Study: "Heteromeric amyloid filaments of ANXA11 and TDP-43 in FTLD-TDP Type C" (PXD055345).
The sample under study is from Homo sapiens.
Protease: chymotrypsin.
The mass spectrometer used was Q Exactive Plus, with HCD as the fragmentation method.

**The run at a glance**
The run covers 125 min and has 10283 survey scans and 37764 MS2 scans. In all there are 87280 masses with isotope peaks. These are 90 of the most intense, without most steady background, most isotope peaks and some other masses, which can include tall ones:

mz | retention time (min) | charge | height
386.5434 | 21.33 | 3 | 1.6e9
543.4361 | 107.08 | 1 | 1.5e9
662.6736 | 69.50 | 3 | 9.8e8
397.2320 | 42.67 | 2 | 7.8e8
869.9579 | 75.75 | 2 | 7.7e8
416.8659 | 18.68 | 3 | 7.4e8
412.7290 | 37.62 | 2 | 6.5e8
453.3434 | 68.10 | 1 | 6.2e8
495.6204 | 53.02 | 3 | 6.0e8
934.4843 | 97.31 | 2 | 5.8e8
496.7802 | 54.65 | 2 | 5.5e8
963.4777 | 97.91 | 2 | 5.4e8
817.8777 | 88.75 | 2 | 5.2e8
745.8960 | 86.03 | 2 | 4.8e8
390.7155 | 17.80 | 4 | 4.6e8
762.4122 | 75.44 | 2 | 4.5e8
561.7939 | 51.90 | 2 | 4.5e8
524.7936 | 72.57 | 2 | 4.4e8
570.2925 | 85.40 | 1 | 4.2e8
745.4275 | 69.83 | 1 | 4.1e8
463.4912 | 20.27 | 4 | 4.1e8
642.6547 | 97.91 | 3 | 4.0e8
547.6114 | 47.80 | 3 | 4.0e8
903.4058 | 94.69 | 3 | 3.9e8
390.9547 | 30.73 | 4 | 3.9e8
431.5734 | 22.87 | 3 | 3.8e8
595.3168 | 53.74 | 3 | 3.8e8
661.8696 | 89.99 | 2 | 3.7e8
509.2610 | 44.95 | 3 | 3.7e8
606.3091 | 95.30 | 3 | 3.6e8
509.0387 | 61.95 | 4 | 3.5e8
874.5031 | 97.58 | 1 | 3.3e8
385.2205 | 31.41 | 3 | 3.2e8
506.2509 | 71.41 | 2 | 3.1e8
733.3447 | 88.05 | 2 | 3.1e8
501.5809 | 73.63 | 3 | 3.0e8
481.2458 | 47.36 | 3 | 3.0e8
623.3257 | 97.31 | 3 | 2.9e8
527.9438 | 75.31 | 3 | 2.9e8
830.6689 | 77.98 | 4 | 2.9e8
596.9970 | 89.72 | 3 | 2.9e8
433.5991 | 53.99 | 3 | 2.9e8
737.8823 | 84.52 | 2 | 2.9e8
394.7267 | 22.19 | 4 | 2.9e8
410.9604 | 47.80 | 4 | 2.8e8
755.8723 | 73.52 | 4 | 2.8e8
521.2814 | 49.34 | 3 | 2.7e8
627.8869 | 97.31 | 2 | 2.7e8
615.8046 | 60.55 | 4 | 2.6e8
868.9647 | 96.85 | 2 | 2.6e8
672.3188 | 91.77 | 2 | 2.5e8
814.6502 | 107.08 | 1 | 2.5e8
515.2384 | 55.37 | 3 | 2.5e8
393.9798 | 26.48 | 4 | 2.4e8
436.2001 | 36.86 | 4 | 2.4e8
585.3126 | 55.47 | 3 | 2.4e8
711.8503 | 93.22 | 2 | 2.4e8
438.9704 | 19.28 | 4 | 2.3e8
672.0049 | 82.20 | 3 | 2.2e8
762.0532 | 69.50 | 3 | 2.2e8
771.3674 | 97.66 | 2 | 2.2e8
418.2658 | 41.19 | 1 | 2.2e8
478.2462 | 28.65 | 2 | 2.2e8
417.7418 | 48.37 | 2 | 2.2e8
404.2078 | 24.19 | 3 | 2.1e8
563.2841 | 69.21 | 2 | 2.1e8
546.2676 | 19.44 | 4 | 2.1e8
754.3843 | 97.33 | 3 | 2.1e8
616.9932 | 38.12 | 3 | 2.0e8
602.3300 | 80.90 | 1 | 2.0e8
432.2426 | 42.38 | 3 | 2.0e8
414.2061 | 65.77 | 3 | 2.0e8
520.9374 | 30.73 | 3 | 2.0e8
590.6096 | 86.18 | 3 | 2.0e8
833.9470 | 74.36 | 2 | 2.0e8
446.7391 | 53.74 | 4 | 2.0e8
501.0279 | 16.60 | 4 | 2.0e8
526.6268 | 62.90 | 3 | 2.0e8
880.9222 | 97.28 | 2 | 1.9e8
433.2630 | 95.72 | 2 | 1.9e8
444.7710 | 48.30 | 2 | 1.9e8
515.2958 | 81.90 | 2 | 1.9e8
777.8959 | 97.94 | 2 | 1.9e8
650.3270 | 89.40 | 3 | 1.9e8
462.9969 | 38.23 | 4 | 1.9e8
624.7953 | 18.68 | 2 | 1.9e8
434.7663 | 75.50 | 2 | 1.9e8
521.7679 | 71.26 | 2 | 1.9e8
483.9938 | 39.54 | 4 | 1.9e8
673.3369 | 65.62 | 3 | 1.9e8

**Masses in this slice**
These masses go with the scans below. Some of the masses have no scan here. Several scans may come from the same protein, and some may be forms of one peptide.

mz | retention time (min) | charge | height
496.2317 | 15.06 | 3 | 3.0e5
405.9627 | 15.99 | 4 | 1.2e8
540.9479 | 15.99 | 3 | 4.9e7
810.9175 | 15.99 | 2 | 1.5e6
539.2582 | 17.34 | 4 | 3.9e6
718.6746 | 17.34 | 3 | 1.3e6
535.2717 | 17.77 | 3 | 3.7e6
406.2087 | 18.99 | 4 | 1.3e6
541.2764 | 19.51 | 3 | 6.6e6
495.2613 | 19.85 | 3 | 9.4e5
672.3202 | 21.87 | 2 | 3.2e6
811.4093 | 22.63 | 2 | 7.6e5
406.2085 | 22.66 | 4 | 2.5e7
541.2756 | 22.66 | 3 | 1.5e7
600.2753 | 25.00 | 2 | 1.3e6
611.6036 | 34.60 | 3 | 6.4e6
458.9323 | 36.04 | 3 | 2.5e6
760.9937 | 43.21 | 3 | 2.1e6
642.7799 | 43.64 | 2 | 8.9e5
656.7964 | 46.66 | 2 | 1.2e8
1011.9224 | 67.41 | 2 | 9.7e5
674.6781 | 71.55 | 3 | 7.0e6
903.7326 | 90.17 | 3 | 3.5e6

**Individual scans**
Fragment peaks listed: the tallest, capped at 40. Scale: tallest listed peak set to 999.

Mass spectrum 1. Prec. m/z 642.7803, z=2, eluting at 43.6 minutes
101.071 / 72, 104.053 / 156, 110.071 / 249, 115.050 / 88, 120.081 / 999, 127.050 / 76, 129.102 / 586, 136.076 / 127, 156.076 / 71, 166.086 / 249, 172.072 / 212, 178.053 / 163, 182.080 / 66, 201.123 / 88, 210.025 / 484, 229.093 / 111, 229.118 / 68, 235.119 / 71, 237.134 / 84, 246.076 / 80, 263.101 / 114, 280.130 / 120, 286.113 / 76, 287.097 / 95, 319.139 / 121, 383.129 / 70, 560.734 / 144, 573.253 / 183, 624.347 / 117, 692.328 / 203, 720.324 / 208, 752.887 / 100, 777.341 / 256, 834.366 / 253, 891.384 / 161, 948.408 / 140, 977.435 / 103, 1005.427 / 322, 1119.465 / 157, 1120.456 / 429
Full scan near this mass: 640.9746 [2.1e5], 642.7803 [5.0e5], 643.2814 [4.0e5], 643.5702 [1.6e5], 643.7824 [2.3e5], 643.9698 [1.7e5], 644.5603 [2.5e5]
Sequences that fit:
1) MGRGGNFGGGGGNF (99%)
Protein: Heterogeneous nuclear ribonucleoprotein A3 (HNRNPA3, P51991)
Peak labels: 104.05: imm. M, 115.05: internal GG, 120.08: imm. F, 166.09: y1, 172.07: internal GN, 229.09: internal GGN, 263.10: y2-NH3, 280.13: y2, 286.11: internal GGGN, 319.14: y3-H2O, 573.25: b6, 692.33: a7, 720.32: b7, 777.34: b8, 834.37: b9, 891.38: b10, 948.41: b11, 977.44: a12, 1005.43: b12, 1119.47: b13

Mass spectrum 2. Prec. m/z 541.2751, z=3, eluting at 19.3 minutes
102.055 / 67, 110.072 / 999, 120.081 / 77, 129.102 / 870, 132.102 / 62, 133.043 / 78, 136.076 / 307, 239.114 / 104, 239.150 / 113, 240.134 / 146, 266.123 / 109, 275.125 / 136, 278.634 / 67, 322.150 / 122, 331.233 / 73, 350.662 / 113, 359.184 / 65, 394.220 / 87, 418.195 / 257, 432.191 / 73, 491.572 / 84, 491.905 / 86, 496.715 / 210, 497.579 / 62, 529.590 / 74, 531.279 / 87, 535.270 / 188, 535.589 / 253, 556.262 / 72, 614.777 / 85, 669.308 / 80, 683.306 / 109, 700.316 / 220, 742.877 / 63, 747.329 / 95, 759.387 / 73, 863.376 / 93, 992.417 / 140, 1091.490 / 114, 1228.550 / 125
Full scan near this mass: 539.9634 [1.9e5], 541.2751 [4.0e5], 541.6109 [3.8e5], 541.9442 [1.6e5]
Sequences that fit:
1) HTIN[Deamidated]GHNC[Carbamidomethyl]EVKKAL (45%)
2) HTINGHN[Deamidated]C[Carbamidomethyl]EVKKAL (5%)
3) anything else (50%)
Too few site-determining ions to place the modification firmly.
Protein: Heterogeneous nuclear ribonucleoprotein A3 (HNRNPA3, P51991), if the peptide is right
Peak labels, taking the likeliest candidate: 102.06: imm. E, 110.07: imm. H, 132.10: y1, 133.04: imm. C(cam), 239.11: b2, 322.15: b6-H2O^2+, 331.23: y3, 535.27: p-H2O^3+, 742.88: y13^2+

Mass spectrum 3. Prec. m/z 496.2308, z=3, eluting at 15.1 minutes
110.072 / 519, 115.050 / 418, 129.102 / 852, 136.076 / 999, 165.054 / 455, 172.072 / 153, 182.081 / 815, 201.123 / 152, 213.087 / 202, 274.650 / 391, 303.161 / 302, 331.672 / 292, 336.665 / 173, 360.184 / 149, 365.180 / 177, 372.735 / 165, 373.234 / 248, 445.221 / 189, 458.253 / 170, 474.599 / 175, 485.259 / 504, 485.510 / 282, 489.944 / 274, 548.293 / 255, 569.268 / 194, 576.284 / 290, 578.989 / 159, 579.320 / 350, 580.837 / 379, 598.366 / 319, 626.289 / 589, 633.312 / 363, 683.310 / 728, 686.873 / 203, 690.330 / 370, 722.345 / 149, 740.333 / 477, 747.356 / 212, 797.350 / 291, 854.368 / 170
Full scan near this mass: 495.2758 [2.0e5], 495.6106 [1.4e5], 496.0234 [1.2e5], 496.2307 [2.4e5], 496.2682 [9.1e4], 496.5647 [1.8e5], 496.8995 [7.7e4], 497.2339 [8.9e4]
Sequences that fit:
1) GGR[Dimethyl]GGYGGGGGGSRGSY (80%)
2) anything else (20%)
Protein: Heterogeneous nuclear ribonucleoprotein A3 (HNRNPA3, P51991), if the peptide is right
Peak labels: 115.05: b2, 136.08: imm. Y, 172.07: internal GGG, 182.08: y1, 336.67: b8-H2O^2+, 365.18: b9-H2O^2+, 548.29: a6, 569.27: y5, 576.28: b6, 626.29: y6, 633.31: b7, 683.31: y7, 690.33: b8, 740.33: y8, 747.36: b9, 797.35: y9, 854.37: y10

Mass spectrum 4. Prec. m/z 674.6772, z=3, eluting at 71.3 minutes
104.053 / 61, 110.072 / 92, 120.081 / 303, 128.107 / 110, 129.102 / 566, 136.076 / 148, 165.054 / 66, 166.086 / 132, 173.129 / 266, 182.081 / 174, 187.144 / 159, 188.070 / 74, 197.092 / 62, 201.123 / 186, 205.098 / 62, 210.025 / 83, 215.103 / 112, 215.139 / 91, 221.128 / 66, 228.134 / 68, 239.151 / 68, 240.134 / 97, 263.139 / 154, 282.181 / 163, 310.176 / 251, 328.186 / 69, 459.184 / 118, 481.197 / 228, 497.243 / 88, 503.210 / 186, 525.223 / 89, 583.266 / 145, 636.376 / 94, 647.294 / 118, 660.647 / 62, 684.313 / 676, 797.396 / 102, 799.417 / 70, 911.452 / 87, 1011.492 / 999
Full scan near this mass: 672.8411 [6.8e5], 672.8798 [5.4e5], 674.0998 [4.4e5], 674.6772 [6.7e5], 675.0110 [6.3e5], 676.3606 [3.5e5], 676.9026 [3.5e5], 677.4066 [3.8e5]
Sequences that fit:
1) VTFDDHDTVDKIVVQKY (60%)
2) VTFDDHDSVDKIVIQKY (25%)
The fragments do not clearly separate these candidates.
Protein: Heterogeneous nuclear ribonucleoprotein A3 (HNRNPA3, P51991), if the peptide is right
Peak labels, taking the likeliest candidate: 110.07: imm. H, 120.08: imm. F, 136.08: imm. Y, 173.13: a2, 182.08: y1, 201.12: b2, 310.18: y2, 636.38: y5, 911.45: y15^2+

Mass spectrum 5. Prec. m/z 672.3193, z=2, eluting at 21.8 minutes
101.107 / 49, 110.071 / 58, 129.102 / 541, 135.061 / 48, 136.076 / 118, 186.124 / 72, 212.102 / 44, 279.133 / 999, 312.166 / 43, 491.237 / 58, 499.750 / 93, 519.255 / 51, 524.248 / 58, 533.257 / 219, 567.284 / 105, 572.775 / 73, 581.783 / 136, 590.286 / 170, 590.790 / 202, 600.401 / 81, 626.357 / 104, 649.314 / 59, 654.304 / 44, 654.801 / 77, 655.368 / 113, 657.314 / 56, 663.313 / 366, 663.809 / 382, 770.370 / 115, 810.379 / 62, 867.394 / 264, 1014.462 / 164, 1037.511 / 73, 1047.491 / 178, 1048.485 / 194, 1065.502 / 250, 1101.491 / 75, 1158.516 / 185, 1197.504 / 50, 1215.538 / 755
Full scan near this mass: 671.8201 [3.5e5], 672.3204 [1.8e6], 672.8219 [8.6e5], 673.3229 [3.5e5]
Sequences that fit:
1) KGGSFGGRSSGSPY (99%)
Protein: Heterogeneous nuclear ribonucleoprotein A3 (HNRNPA3, P51991)
Peak labels: 101.11: a1, 136.08: imm. Y, 186.12: b2, 279.13: y2, 312.17: b4-H2O, 524.25: b12-H2O^2+, 533.26: b12^2+, 572.78: b13-H2O^2+, 581.78: b13^2+, 663.31: p-H2O^2+, 663.81: p-NH3^2+, 810.38: y8, 867.39: y9, 1014.46: y10, 1037.51: a12, 1047.49: b12-H2O, 1048.49: b12-NH3, 1065.50: b12, 1101.49: y11, 1158.52: y12, 1215.54: y13

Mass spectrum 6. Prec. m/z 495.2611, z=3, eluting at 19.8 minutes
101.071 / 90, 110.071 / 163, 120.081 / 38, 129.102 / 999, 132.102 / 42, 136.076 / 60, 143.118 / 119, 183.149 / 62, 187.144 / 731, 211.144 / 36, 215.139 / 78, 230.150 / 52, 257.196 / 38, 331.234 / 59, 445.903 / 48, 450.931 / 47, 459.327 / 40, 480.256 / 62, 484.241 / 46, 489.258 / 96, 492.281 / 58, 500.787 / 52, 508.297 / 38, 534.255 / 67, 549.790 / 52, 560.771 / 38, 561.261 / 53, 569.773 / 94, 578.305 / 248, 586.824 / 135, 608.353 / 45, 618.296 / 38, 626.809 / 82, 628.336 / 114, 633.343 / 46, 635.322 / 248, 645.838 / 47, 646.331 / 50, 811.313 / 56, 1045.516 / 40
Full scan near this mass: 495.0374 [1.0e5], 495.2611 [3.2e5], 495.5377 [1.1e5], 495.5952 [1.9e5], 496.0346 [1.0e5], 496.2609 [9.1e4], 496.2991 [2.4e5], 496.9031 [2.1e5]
Sequences that fit:
1) TINGHNC[Carbamidomethyl]EVKKAL (99%)
Protein: Heterogeneous nuclear ribonucleoprotein A3 (HNRNPA3, P51991)
Peak labels: 110.07: imm. H, 132.10: y1, 187.14: a2, 215.14: b2, 257.20: internal KK, 331.23: y3, 459.33: y4, 489.26: p-H2O^3+, 549.79: y9^2+, 578.31: y10^2+, 626.81: y11-NH3^2+, 635.32: y11^2+

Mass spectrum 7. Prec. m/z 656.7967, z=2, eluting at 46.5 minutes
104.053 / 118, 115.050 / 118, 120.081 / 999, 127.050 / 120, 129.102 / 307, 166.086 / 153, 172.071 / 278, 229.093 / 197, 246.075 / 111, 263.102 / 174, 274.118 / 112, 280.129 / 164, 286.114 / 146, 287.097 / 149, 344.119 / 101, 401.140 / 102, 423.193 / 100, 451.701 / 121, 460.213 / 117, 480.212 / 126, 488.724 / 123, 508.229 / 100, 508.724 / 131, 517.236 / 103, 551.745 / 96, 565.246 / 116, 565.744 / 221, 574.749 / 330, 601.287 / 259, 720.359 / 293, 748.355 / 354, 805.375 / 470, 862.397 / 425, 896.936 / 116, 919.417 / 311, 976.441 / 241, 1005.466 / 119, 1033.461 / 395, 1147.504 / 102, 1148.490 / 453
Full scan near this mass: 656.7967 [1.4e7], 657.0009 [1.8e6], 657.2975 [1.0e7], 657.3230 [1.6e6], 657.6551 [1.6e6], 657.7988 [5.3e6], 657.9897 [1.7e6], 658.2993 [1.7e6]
Against scan 1, the neutral mass is about 28.03 Da heavier. Recurring here: that scan's y1 and y2. Moved by the same mass: scan 1's b6 to 601.29, b7 to 748.36, b8 to 805.38, b9 to 862.40, b10 to 919.42.
Sequences that fit:
1) MGR[Dimethyl]GGNFGGGGGNF (80%)
2) anything else (20%)
Protein: Heterogeneous nuclear ribonucleoprotein A3 (HNRNPA3, P51991), if the peptide is right
Peak labels: 104.05: imm. M, 115.05: internal GG, 120.08: imm. F, 166.09: y1, 172.07: internal GN, 229.09: internal GGN, 263.10: y2-NH3, 280.13: y2, 286.11: internal GGGN, 423.19: b9-NH3^2+, 451.70: b10-NH3^2+, 460.21: b10^2+, 480.21: b11-NH3^2+, 488.72: b11^2+, 508.23: b12-H2O^2+, 508.72: b12-NH3^2+, 517.24: b12^2+, 565.74: b13-NH3^2+, 601.29: b6, 720.36: a7, 748.36: b7, 805.38: b8, 862.40: b9, 919.42: b10, 976.44: b11, 1005.47: a12, 1033.46: b12, 1147.50: b13

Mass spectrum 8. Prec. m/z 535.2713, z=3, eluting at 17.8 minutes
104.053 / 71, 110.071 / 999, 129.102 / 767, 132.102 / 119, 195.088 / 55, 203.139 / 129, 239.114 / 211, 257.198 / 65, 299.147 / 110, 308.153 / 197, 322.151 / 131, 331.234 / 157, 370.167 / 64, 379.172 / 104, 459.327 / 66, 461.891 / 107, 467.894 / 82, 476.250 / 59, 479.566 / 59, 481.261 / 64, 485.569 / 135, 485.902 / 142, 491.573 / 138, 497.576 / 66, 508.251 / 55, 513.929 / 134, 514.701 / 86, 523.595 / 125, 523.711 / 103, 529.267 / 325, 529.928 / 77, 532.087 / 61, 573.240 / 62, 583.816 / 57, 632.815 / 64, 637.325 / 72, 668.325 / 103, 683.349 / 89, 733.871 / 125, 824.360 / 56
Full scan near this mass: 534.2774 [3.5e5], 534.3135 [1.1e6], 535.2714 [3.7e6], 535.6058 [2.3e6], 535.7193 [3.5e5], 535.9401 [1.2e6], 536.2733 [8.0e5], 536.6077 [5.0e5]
Against scan 6, this peptide measures about 120.03 Da heavier. Recurring here: that scan's y1, y3 and y4.
Sequences that fit:
1) HTIN[Ammonia-loss]GHNC[Carbamidomethyl]EVKKAL (70%)
2) anything else (30%)
Protein: Heterogeneous nuclear ribonucleoprotein A3 (HNRNPA3, P51991), if the peptide is right
Peak labels: 110.07: imm. H, 132.10: y1, 195.09: internal GH, 203.14: y2, 239.11: b2, 257.20: internal KK, 322.15: b6^2+, 331.23: y3, 370.17: b7-H2O^2+, 379.17: b7^2+, 459.33: y4, 481.26: y8^2+, 514.70: b9-H2O^2+, 523.71: b9^2+, 529.27: p-H2O^3+, 573.24: b10^2+, 683.35: y12^2+, 733.87: y13^2+

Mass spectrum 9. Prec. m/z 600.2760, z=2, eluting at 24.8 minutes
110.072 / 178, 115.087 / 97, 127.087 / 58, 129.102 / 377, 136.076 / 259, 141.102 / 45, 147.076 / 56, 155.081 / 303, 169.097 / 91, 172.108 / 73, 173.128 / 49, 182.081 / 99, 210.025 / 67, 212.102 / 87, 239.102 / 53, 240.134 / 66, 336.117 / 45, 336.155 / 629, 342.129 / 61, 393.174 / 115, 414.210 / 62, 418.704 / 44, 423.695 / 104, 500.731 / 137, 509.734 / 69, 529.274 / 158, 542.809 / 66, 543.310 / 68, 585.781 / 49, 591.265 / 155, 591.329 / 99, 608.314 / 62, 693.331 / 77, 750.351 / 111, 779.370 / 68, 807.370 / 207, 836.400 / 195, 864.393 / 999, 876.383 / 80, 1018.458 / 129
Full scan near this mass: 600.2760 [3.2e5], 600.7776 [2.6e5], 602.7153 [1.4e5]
Sequences that fit:
1) SSR[Dimethyl]GGYGGGGPGY (80%)
2) anything else (20%)
Protein: Heterogeneous nuclear ribonucleoprotein A3 (HNRNPA3, P51991), if the peptide is right
Peak labels: 127.09: internal GP-CO, 136.08: imm. Y, 147.08: a2, 155.08: internal GP, 182.08: y1, 212.10: internal GGP, 239.10: y2, 336.16: y3, 393.17: y4, 423.70: b10-H2O^2+, 500.73: b12-H2O^2+, 509.73: b12^2+, 591.27: p-H2O^2+, 693.33: b7, 750.35: b8, 807.37: b9, 836.40: a10, 864.39: b10, 1018.46: b12

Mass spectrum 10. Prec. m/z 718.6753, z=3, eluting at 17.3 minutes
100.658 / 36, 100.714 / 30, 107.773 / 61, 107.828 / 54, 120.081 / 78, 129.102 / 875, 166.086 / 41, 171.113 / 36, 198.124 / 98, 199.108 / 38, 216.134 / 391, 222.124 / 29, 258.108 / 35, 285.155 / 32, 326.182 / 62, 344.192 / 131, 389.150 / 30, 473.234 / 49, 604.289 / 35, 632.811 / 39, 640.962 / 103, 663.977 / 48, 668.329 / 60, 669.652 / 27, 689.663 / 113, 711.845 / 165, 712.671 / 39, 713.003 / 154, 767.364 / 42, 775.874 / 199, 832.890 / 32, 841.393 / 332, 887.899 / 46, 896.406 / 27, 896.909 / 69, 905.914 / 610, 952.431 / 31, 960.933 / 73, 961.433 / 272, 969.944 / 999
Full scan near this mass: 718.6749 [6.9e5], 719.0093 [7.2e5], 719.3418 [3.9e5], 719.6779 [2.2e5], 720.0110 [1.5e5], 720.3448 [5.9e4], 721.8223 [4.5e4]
Sequences that fit:
1) SKQEMQSAGSQRGR[Dimethyl]GGGSGNF (20%)
2) SKQEMQSAGSQR[Dimethyl]GRGGGSGNF (20%)
3) anything else (60%)
Too few site-determining ions to place the modification firmly.
Protein: Heterogeneous nuclear ribonucleoprotein A3 (HNRNPA3, P51991), if the peptide is right
Peak labels, taking the likeliest candidate: 120.08: imm. F, 166.09: y1, 198.12: b2-H2O, 199.11: b2-NH3, 216.13: b2, 258.11: internal QE, 326.18: b3-H2O, 344.19: b3, 389.15: internal QEM, 473.23: b4, 632.81: y13^2+, 668.33: y14^2+, 689.66: y20^3+, 711.85: y15^2+, 712.67: p-H2O^3+, 713.00: p-NH3^3+, 767.36: y16-NH3^2+, 775.87: y16^2+, 841.39: y17^2+, 896.91: y18-H2O^2+, 905.91: y18^2+, 960.93: y19-H2O^2+, 961.43: y19-NH3^2+, 969.94: y19^2+

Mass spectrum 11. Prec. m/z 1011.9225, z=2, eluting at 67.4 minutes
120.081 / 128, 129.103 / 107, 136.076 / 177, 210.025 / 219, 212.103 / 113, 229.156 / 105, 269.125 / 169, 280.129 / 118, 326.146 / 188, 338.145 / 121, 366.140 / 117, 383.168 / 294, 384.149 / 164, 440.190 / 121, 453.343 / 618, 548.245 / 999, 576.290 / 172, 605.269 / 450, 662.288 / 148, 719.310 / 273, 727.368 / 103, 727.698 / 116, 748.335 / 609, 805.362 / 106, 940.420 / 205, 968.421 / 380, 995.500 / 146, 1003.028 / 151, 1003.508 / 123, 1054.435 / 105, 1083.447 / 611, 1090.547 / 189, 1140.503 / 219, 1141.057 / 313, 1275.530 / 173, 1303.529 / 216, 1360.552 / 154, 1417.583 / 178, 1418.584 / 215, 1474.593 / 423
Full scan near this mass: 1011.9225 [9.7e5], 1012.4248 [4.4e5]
Sequences that fit:
1) GGRGGYGGGGGGSRGSYGGGDGGY picked at isotope +1 (25%)
2) RGGYGGGGGGSRGSYGGGDGGYN picked at isotope +1 (15%)
3) SSTTSASAGGYGGGYGGGMGGGLGG (10%)
4) anything else (50%)
The fragments do not clearly separate these candidates.
Protein: Heterogeneous nuclear ribonucleoprotein A3 (HNRNPA3, P51991), if the peptide is right
Peak labels, taking the likeliest candidate: 136.08: imm. Y, 605.27: b7, 662.29: b8, 719.31: b9, 1303.53: y15, 1360.55: y16, 1417.58: y17, 1418.58: y17 13C, 1474.59: y18

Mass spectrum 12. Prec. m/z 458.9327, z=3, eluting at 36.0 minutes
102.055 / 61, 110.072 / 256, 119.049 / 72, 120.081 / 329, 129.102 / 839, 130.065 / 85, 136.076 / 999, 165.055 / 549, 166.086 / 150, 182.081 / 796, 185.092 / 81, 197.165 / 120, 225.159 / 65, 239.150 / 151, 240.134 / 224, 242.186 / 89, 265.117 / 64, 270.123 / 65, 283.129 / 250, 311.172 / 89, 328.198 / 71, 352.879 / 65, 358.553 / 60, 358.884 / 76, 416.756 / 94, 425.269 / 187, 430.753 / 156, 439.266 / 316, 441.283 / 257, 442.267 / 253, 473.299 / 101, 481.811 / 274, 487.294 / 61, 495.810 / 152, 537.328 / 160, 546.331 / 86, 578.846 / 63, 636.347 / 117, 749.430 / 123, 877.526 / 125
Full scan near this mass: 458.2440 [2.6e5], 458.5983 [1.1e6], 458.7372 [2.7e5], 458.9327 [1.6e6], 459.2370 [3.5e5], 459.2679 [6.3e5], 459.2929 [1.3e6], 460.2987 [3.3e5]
Sequences that fit:
1) KLLKGAEHITTY picked at isotope +1 (90%)
Protein: Centromere protein V (CENPV, Q7Z7K6)
Peak labels: 102.06: imm. E, 110.07: imm. H, 136.08: imm. Y, 182.08: y1, 225.16: b2-NH3, 242.19: b2, 265.12: y2-H2O, 283.13: y2, 430.75: b8-NH3^2+, 439.27: b8^2+, 487.29: b9-NH3^2+, 495.81: b9^2+, 537.33: b10-H2O^2+, 546.33: b10^2+, 877.53: b8

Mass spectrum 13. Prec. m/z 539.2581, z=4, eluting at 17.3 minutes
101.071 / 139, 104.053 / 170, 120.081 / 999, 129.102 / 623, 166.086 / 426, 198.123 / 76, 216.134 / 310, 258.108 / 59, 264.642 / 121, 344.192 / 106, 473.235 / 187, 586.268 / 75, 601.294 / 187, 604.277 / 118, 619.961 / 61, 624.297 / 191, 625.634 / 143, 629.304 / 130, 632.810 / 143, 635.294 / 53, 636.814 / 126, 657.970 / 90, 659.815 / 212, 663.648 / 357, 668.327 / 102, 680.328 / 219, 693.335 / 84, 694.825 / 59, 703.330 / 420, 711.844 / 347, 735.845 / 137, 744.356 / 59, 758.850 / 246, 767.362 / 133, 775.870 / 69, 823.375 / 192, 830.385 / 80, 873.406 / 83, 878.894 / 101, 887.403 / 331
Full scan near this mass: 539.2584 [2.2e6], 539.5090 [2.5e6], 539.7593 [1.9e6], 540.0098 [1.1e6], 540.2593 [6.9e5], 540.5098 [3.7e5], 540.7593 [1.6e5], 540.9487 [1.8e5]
Sequences that fit:
1) SKQEMQSAGSQRGR[Dimethyl]GGGSGNF (50%)
2) SKQEMQSAGSQR[Dimethyl]GRGGGSGNF (30%)
3) anything else (20%)
Too few site-determining ions to place the modification firmly.
Protein: Heterogeneous nuclear ribonucleoprotein A3 (HNRNPA3, P51991), if the peptide is right
Peak labels, taking the likeliest candidate: 101.07: imm. Q, 104.05: imm. M, 120.08: imm. F, 166.09: y1, 198.12: b2-H2O, 216.13: b2, 258.11: internal QE, 344.19: b3, 473.24: b4, 586.27: b5-H2O, 604.28: b5, 624.30: y13-NH3^2+, 625.63: b19^3+, 632.81: y13^2+, 659.82: b12^2+, 663.65: b20^3+, 668.33: y14^2+, 703.33: y15-NH3^2+, 711.84: y15^2+, 767.36: y16-NH3^2+, 775.87: y16^2+

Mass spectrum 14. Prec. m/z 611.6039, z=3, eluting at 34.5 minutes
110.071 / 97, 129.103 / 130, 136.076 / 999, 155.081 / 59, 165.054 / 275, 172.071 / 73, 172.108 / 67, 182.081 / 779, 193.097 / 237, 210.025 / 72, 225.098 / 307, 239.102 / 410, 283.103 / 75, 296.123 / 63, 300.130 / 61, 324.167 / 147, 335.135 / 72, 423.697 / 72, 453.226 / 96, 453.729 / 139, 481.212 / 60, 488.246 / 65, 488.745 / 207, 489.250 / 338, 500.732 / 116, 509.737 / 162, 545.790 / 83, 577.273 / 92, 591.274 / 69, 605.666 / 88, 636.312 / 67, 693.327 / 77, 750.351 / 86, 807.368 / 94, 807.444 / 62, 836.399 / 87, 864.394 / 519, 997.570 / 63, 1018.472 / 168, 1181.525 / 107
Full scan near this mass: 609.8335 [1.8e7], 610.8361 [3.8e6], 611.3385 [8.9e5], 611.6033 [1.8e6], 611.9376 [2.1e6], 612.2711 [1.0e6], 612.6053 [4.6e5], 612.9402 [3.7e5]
Sequences that fit:
1) SSR[Dimethyl]GGYGGGGPGYGNQGGGY (80%)
2) anything else (20%)
Protein: Heterogeneous nuclear ribonucleoprotein A3 (HNRNPA3, P51991), if the peptide is right
Peak labels: 136.08: imm. Y, 155.08: internal GP, 172.07: internal GN, 182.08: y1, 239.10: y2, 296.12: y3, 300.13: internal GNQ, 335.14: y4-H2O, 423.70: b10-H2O^2+, 481.21: y5, 500.73: b12-H2O^2+, 509.74: b12^2+, 591.27: b13^2+, 636.31: b6, 693.33: b7, 750.35: b8, 807.37: b9, 836.40: a10, 864.39: b10, 1018.47: b12, 1181.53: b13

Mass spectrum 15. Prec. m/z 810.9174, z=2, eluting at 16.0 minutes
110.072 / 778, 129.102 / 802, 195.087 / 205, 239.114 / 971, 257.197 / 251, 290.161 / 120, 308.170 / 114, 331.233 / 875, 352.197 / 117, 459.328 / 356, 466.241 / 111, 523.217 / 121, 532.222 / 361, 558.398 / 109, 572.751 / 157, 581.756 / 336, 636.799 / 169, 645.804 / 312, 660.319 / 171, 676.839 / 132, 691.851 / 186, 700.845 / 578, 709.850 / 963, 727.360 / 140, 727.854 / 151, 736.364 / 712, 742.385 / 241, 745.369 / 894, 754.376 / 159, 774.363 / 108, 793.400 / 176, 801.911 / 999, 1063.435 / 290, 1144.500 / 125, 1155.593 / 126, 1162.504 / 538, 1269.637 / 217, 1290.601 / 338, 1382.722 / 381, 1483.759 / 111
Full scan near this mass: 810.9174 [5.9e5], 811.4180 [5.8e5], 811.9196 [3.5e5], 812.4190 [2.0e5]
Compared with scan 6, the neutral mass is about 137.06 Da heavier. The peaks in common include that scan's y3 and y4. Moved by the same mass: scan 6's b2 to 352.20 (b3 here).
Sequences that fit:
1) HTINGHNC[Carbamidomethyl]EVKKAL (99%)
Protein: Heterogeneous nuclear ribonucleoprotein A3 (HNRNPA3, P51991)
Peak labels: 110.07: imm. H, 195.09: internal GH, 239.11: b2, 257.20: internal KK, 331.23: y3, 352.20: b3, 459.33: y4, 466.24: b4, 523.22: b9-H2O^2+, 532.22: b9^2+, 558.40: y5, 572.75: b10-H2O^2+, 581.76: b10^2+, 636.80: b11-H2O^2+, 645.80: b11^2+, 660.32: b6, 700.85: b12-H2O^2+, 709.85: b12^2+, 736.36: b13-H2O^2+, 742.39: y13^2+, 745.37: b13^2+, 774.36: b7, 801.91: p-H2O^2+, 1063.44: b9, 1144.50: b10-H2O, 1155.59: y10, 1162.50: b10, 1269.64: y11, 1290.60: b11, 1382.72: y12, 1483.76: y13

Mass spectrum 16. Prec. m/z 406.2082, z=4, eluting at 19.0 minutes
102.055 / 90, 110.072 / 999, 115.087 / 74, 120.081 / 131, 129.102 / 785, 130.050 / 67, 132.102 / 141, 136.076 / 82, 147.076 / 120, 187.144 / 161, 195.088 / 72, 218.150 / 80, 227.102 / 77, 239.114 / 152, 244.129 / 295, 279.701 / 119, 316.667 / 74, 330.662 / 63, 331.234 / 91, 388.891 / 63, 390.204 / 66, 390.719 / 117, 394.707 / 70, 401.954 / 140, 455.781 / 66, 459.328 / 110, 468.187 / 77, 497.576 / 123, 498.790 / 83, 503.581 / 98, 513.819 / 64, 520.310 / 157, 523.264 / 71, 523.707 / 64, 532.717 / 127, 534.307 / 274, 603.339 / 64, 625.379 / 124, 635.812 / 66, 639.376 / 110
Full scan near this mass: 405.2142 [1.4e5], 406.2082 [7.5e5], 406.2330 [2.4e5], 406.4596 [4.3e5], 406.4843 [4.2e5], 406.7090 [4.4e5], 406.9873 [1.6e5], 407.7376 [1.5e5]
Compared with scan 15, this peptide measures about 0.98 Da heavier. The peaks in common include scan 15's b2, y3 and y4. Moved by the same mass, divided by the ion's charge: scan 15's b9^2+ to 532.72.
Sequences that fit:
1) HTINGHN[Deamidated]C[Carbamidomethyl]EVKKAL (60%)
2) HTIN[Deamidated]GHNC[Carbamidomethyl]EVKKAL (35%)
Too few site-determining ions to place the modification firmly.
Protein: Heterogeneous nuclear ribonucleoprotein A3 (HNRNPA3, P51991)
Peak labels, taking the likeliest candidate: 102.06: imm. E, 110.07: imm. H, 132.10: y1, 195.09: internal GH, 239.11: b2, 279.70: y5^2+, 330.66: b6^2+, 331.23: y3, 401.95: p-NH3^4+, 459.33: y4, 468.19: b8^2+, 497.58: b13^3+, 523.26: b5, 523.71: b9-H2O^2+, 532.72: b9^2+, 635.81: y11^2+

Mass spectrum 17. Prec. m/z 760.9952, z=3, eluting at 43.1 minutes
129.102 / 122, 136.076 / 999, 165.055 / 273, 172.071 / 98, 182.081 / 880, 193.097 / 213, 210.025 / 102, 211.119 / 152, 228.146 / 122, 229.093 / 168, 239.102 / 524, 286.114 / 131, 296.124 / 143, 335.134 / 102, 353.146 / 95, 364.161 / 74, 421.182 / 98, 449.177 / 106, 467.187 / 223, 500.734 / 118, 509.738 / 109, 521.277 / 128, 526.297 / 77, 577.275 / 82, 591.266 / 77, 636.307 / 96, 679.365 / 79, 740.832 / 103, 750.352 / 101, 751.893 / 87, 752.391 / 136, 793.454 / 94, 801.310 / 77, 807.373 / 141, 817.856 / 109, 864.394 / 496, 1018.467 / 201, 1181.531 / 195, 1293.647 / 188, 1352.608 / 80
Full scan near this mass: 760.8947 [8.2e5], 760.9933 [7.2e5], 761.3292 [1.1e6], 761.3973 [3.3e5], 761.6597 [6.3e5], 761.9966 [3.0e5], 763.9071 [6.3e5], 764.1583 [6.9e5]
Sequences that fit:
1) SSR[Dimethyl]GGYGGGGPGYGNQGGGYGGGGGY (80%)
2) anything else (20%)
Protein: Heterogeneous nuclear ribonucleoprotein A3 (HNRNPA3, P51991), if the peptide is right
Peak labels: 136.08: imm. Y, 172.07: internal GN, 182.08: y1, 229.09: internal GGGG, 239.10: y2, 296.12: y3, 335.13: y4-H2O, 353.15: y4, 467.19: y6, 500.73: b12-H2O^2+, 509.74: b12^2+, 591.27: b13^2+, 636.31: b6, 740.83: b16^2+, 750.35: b8, 801.31: y10, 807.37: b9, 817.86: b19-NH3^2+, 864.39: b10, 1018.47: b12, 1181.53: b13, 1352.61: b15

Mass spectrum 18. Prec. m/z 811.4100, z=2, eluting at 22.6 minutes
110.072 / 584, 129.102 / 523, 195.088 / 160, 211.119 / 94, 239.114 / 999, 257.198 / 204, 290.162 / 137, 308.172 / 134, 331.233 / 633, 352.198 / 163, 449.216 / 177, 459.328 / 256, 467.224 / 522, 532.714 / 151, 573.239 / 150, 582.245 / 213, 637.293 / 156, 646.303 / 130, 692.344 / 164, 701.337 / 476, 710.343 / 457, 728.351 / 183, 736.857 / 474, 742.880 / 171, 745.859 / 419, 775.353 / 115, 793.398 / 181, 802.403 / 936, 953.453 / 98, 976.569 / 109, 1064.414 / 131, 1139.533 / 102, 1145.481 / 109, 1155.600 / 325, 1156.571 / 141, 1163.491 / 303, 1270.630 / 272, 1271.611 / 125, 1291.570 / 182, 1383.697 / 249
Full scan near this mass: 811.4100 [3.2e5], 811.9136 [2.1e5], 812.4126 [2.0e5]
Compared with scan 15, this peptide measures about 0.99 Da heavier. The peaks in common include that scan's b2, b3, y3, y4 and y10. Shifted by that mass, divided by the ion's charge: that scan's b4 to 467.22, b7 to 775.35, b9 to 1064.41, b9^2+ to 532.71, b10 to 1163.49.
Sequences that fit:
1) HTIN[Deamidated]GHNC[Carbamidomethyl]EVKKAL (98%)
Protein: Heterogeneous nuclear ribonucleoprotein A3 (HNRNPA3, P51991)
Peak labels: 110.07: imm. H, 195.09: internal GH, 211.12: a2, 239.11: b2, 257.20: internal KK, 331.23: y3, 352.20: b3, 449.22: b4-H2O, 459.33: y4, 467.22: b4, 532.71: b9^2+, 573.24: b10-H2O^2+, 582.25: b10^2+, 637.29: b11-H2O^2+, 646.30: b11^2+, 692.34: y12^2+, 701.34: b12-H2O^2+, 710.34: b12^2+, 736.86: b13-H2O^2+, 742.88: y13^2+, 745.86: b13^2+, 775.35: b7, 802.40: p-H2O^2+, 1064.41: b9, 1145.48: b10-H2O, 1155.60: y10, 1163.49: b10, 1270.63: y11, 1291.57: b11, 1383.70: y12

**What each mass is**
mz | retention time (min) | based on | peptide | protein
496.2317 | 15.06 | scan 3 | GGR[Dimethyl]GGYGGGGGGSRGSY (uncertain) | HNRNPA3, if the peptide is right
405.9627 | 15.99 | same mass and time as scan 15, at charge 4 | HTINGHNC[Carbamidomethyl]EVKKAL | HNRNPA3
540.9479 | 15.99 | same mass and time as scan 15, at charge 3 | HTINGHNC[Carbamidomethyl]EVKKAL | HNRNPA3
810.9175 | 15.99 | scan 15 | HTINGHNC[Carbamidomethyl]EVKKAL | HNRNPA3
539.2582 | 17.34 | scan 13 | SKQEMQSAGSQRGR[Dimethyl]GGGSGNF (only a guess) | HNRNPA3, if the peptide is right
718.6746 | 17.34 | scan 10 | SKQEMQSAGSQRGR[Dimethyl]GGGSGNF (only a guess) | HNRNPA3, if the peptide is right
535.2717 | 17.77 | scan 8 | HTIN[Ammonia-loss]GHNC[Carbamidomethyl]EVKKAL (uncertain) | HNRNPA3, if the peptide is right
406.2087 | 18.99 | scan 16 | HTINGHN[Deamidated]C[Carbamidomethyl]EVKKAL (site uncertain) | HNRNPA3
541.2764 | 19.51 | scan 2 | HTIN[Deamidated]GHNC[Carbamidomethyl]EVKKAL (only a guess) | HNRNPA3, if the peptide is right
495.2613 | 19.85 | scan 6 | TINGHNC[Carbamidomethyl]EVKKAL | HNRNPA3
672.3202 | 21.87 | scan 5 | KGGSFGGRSSGSPY | HNRNPA3
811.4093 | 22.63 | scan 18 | HTIN[Deamidated]GHNC[Carbamidomethyl]EVKKAL | HNRNPA3
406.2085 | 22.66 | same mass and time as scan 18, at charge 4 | HTIN[Deamidated]GHNC[Carbamidomethyl]EVKKAL | HNRNPA3
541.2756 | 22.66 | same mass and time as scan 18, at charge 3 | HTIN[Deamidated]GHNC[Carbamidomethyl]EVKKAL | HNRNPA3
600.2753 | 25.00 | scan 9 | SSR[Dimethyl]GGYGGGGPGY (uncertain) | HNRNPA3, if the peptide is right
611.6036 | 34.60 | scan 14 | SSR[Dimethyl]GGYGGGGPGYGNQGGGY (uncertain) | HNRNPA3, if the peptide is right
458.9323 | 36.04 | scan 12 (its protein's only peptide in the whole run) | KLLKGAEHITTY picked at isotope +1 | CENPV (rests on one peptide)
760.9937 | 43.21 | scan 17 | SSR[Dimethyl]GGYGGGGPGYGNQGGGYGGGGGY (uncertain) | HNRNPA3, if the peptide is right
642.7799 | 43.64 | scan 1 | MGRGGNFGGGGGNF | HNRNPA3
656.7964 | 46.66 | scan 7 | MGR[Dimethyl]GGNFGGGGGNF (uncertain) | HNRNPA3, if the peptide is right
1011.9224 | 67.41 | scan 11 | GGRGGYGGGGGGSRGSYGGGDGGY picked at isotope +1 (only a guess) | HNRNPA3, if the peptide is right
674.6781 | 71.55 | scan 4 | VTFDDHDTVDKIVVQKY (uncertain) | HNRNPA3, if the peptide is right
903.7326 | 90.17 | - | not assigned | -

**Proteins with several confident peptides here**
- Scans 1, 5, 6, 15, 16 and 18: 4 peptides of Heterogeneous nuclear ribonucleoprotein A3 (HNRNPA3, P51991). These scans cover residues 189-202, 224-237 and 347-360 of its 378 residues. Scans 2, 3, 4, 7, 8, 9, 10, 11, 13, 14 and 17 may belong here too.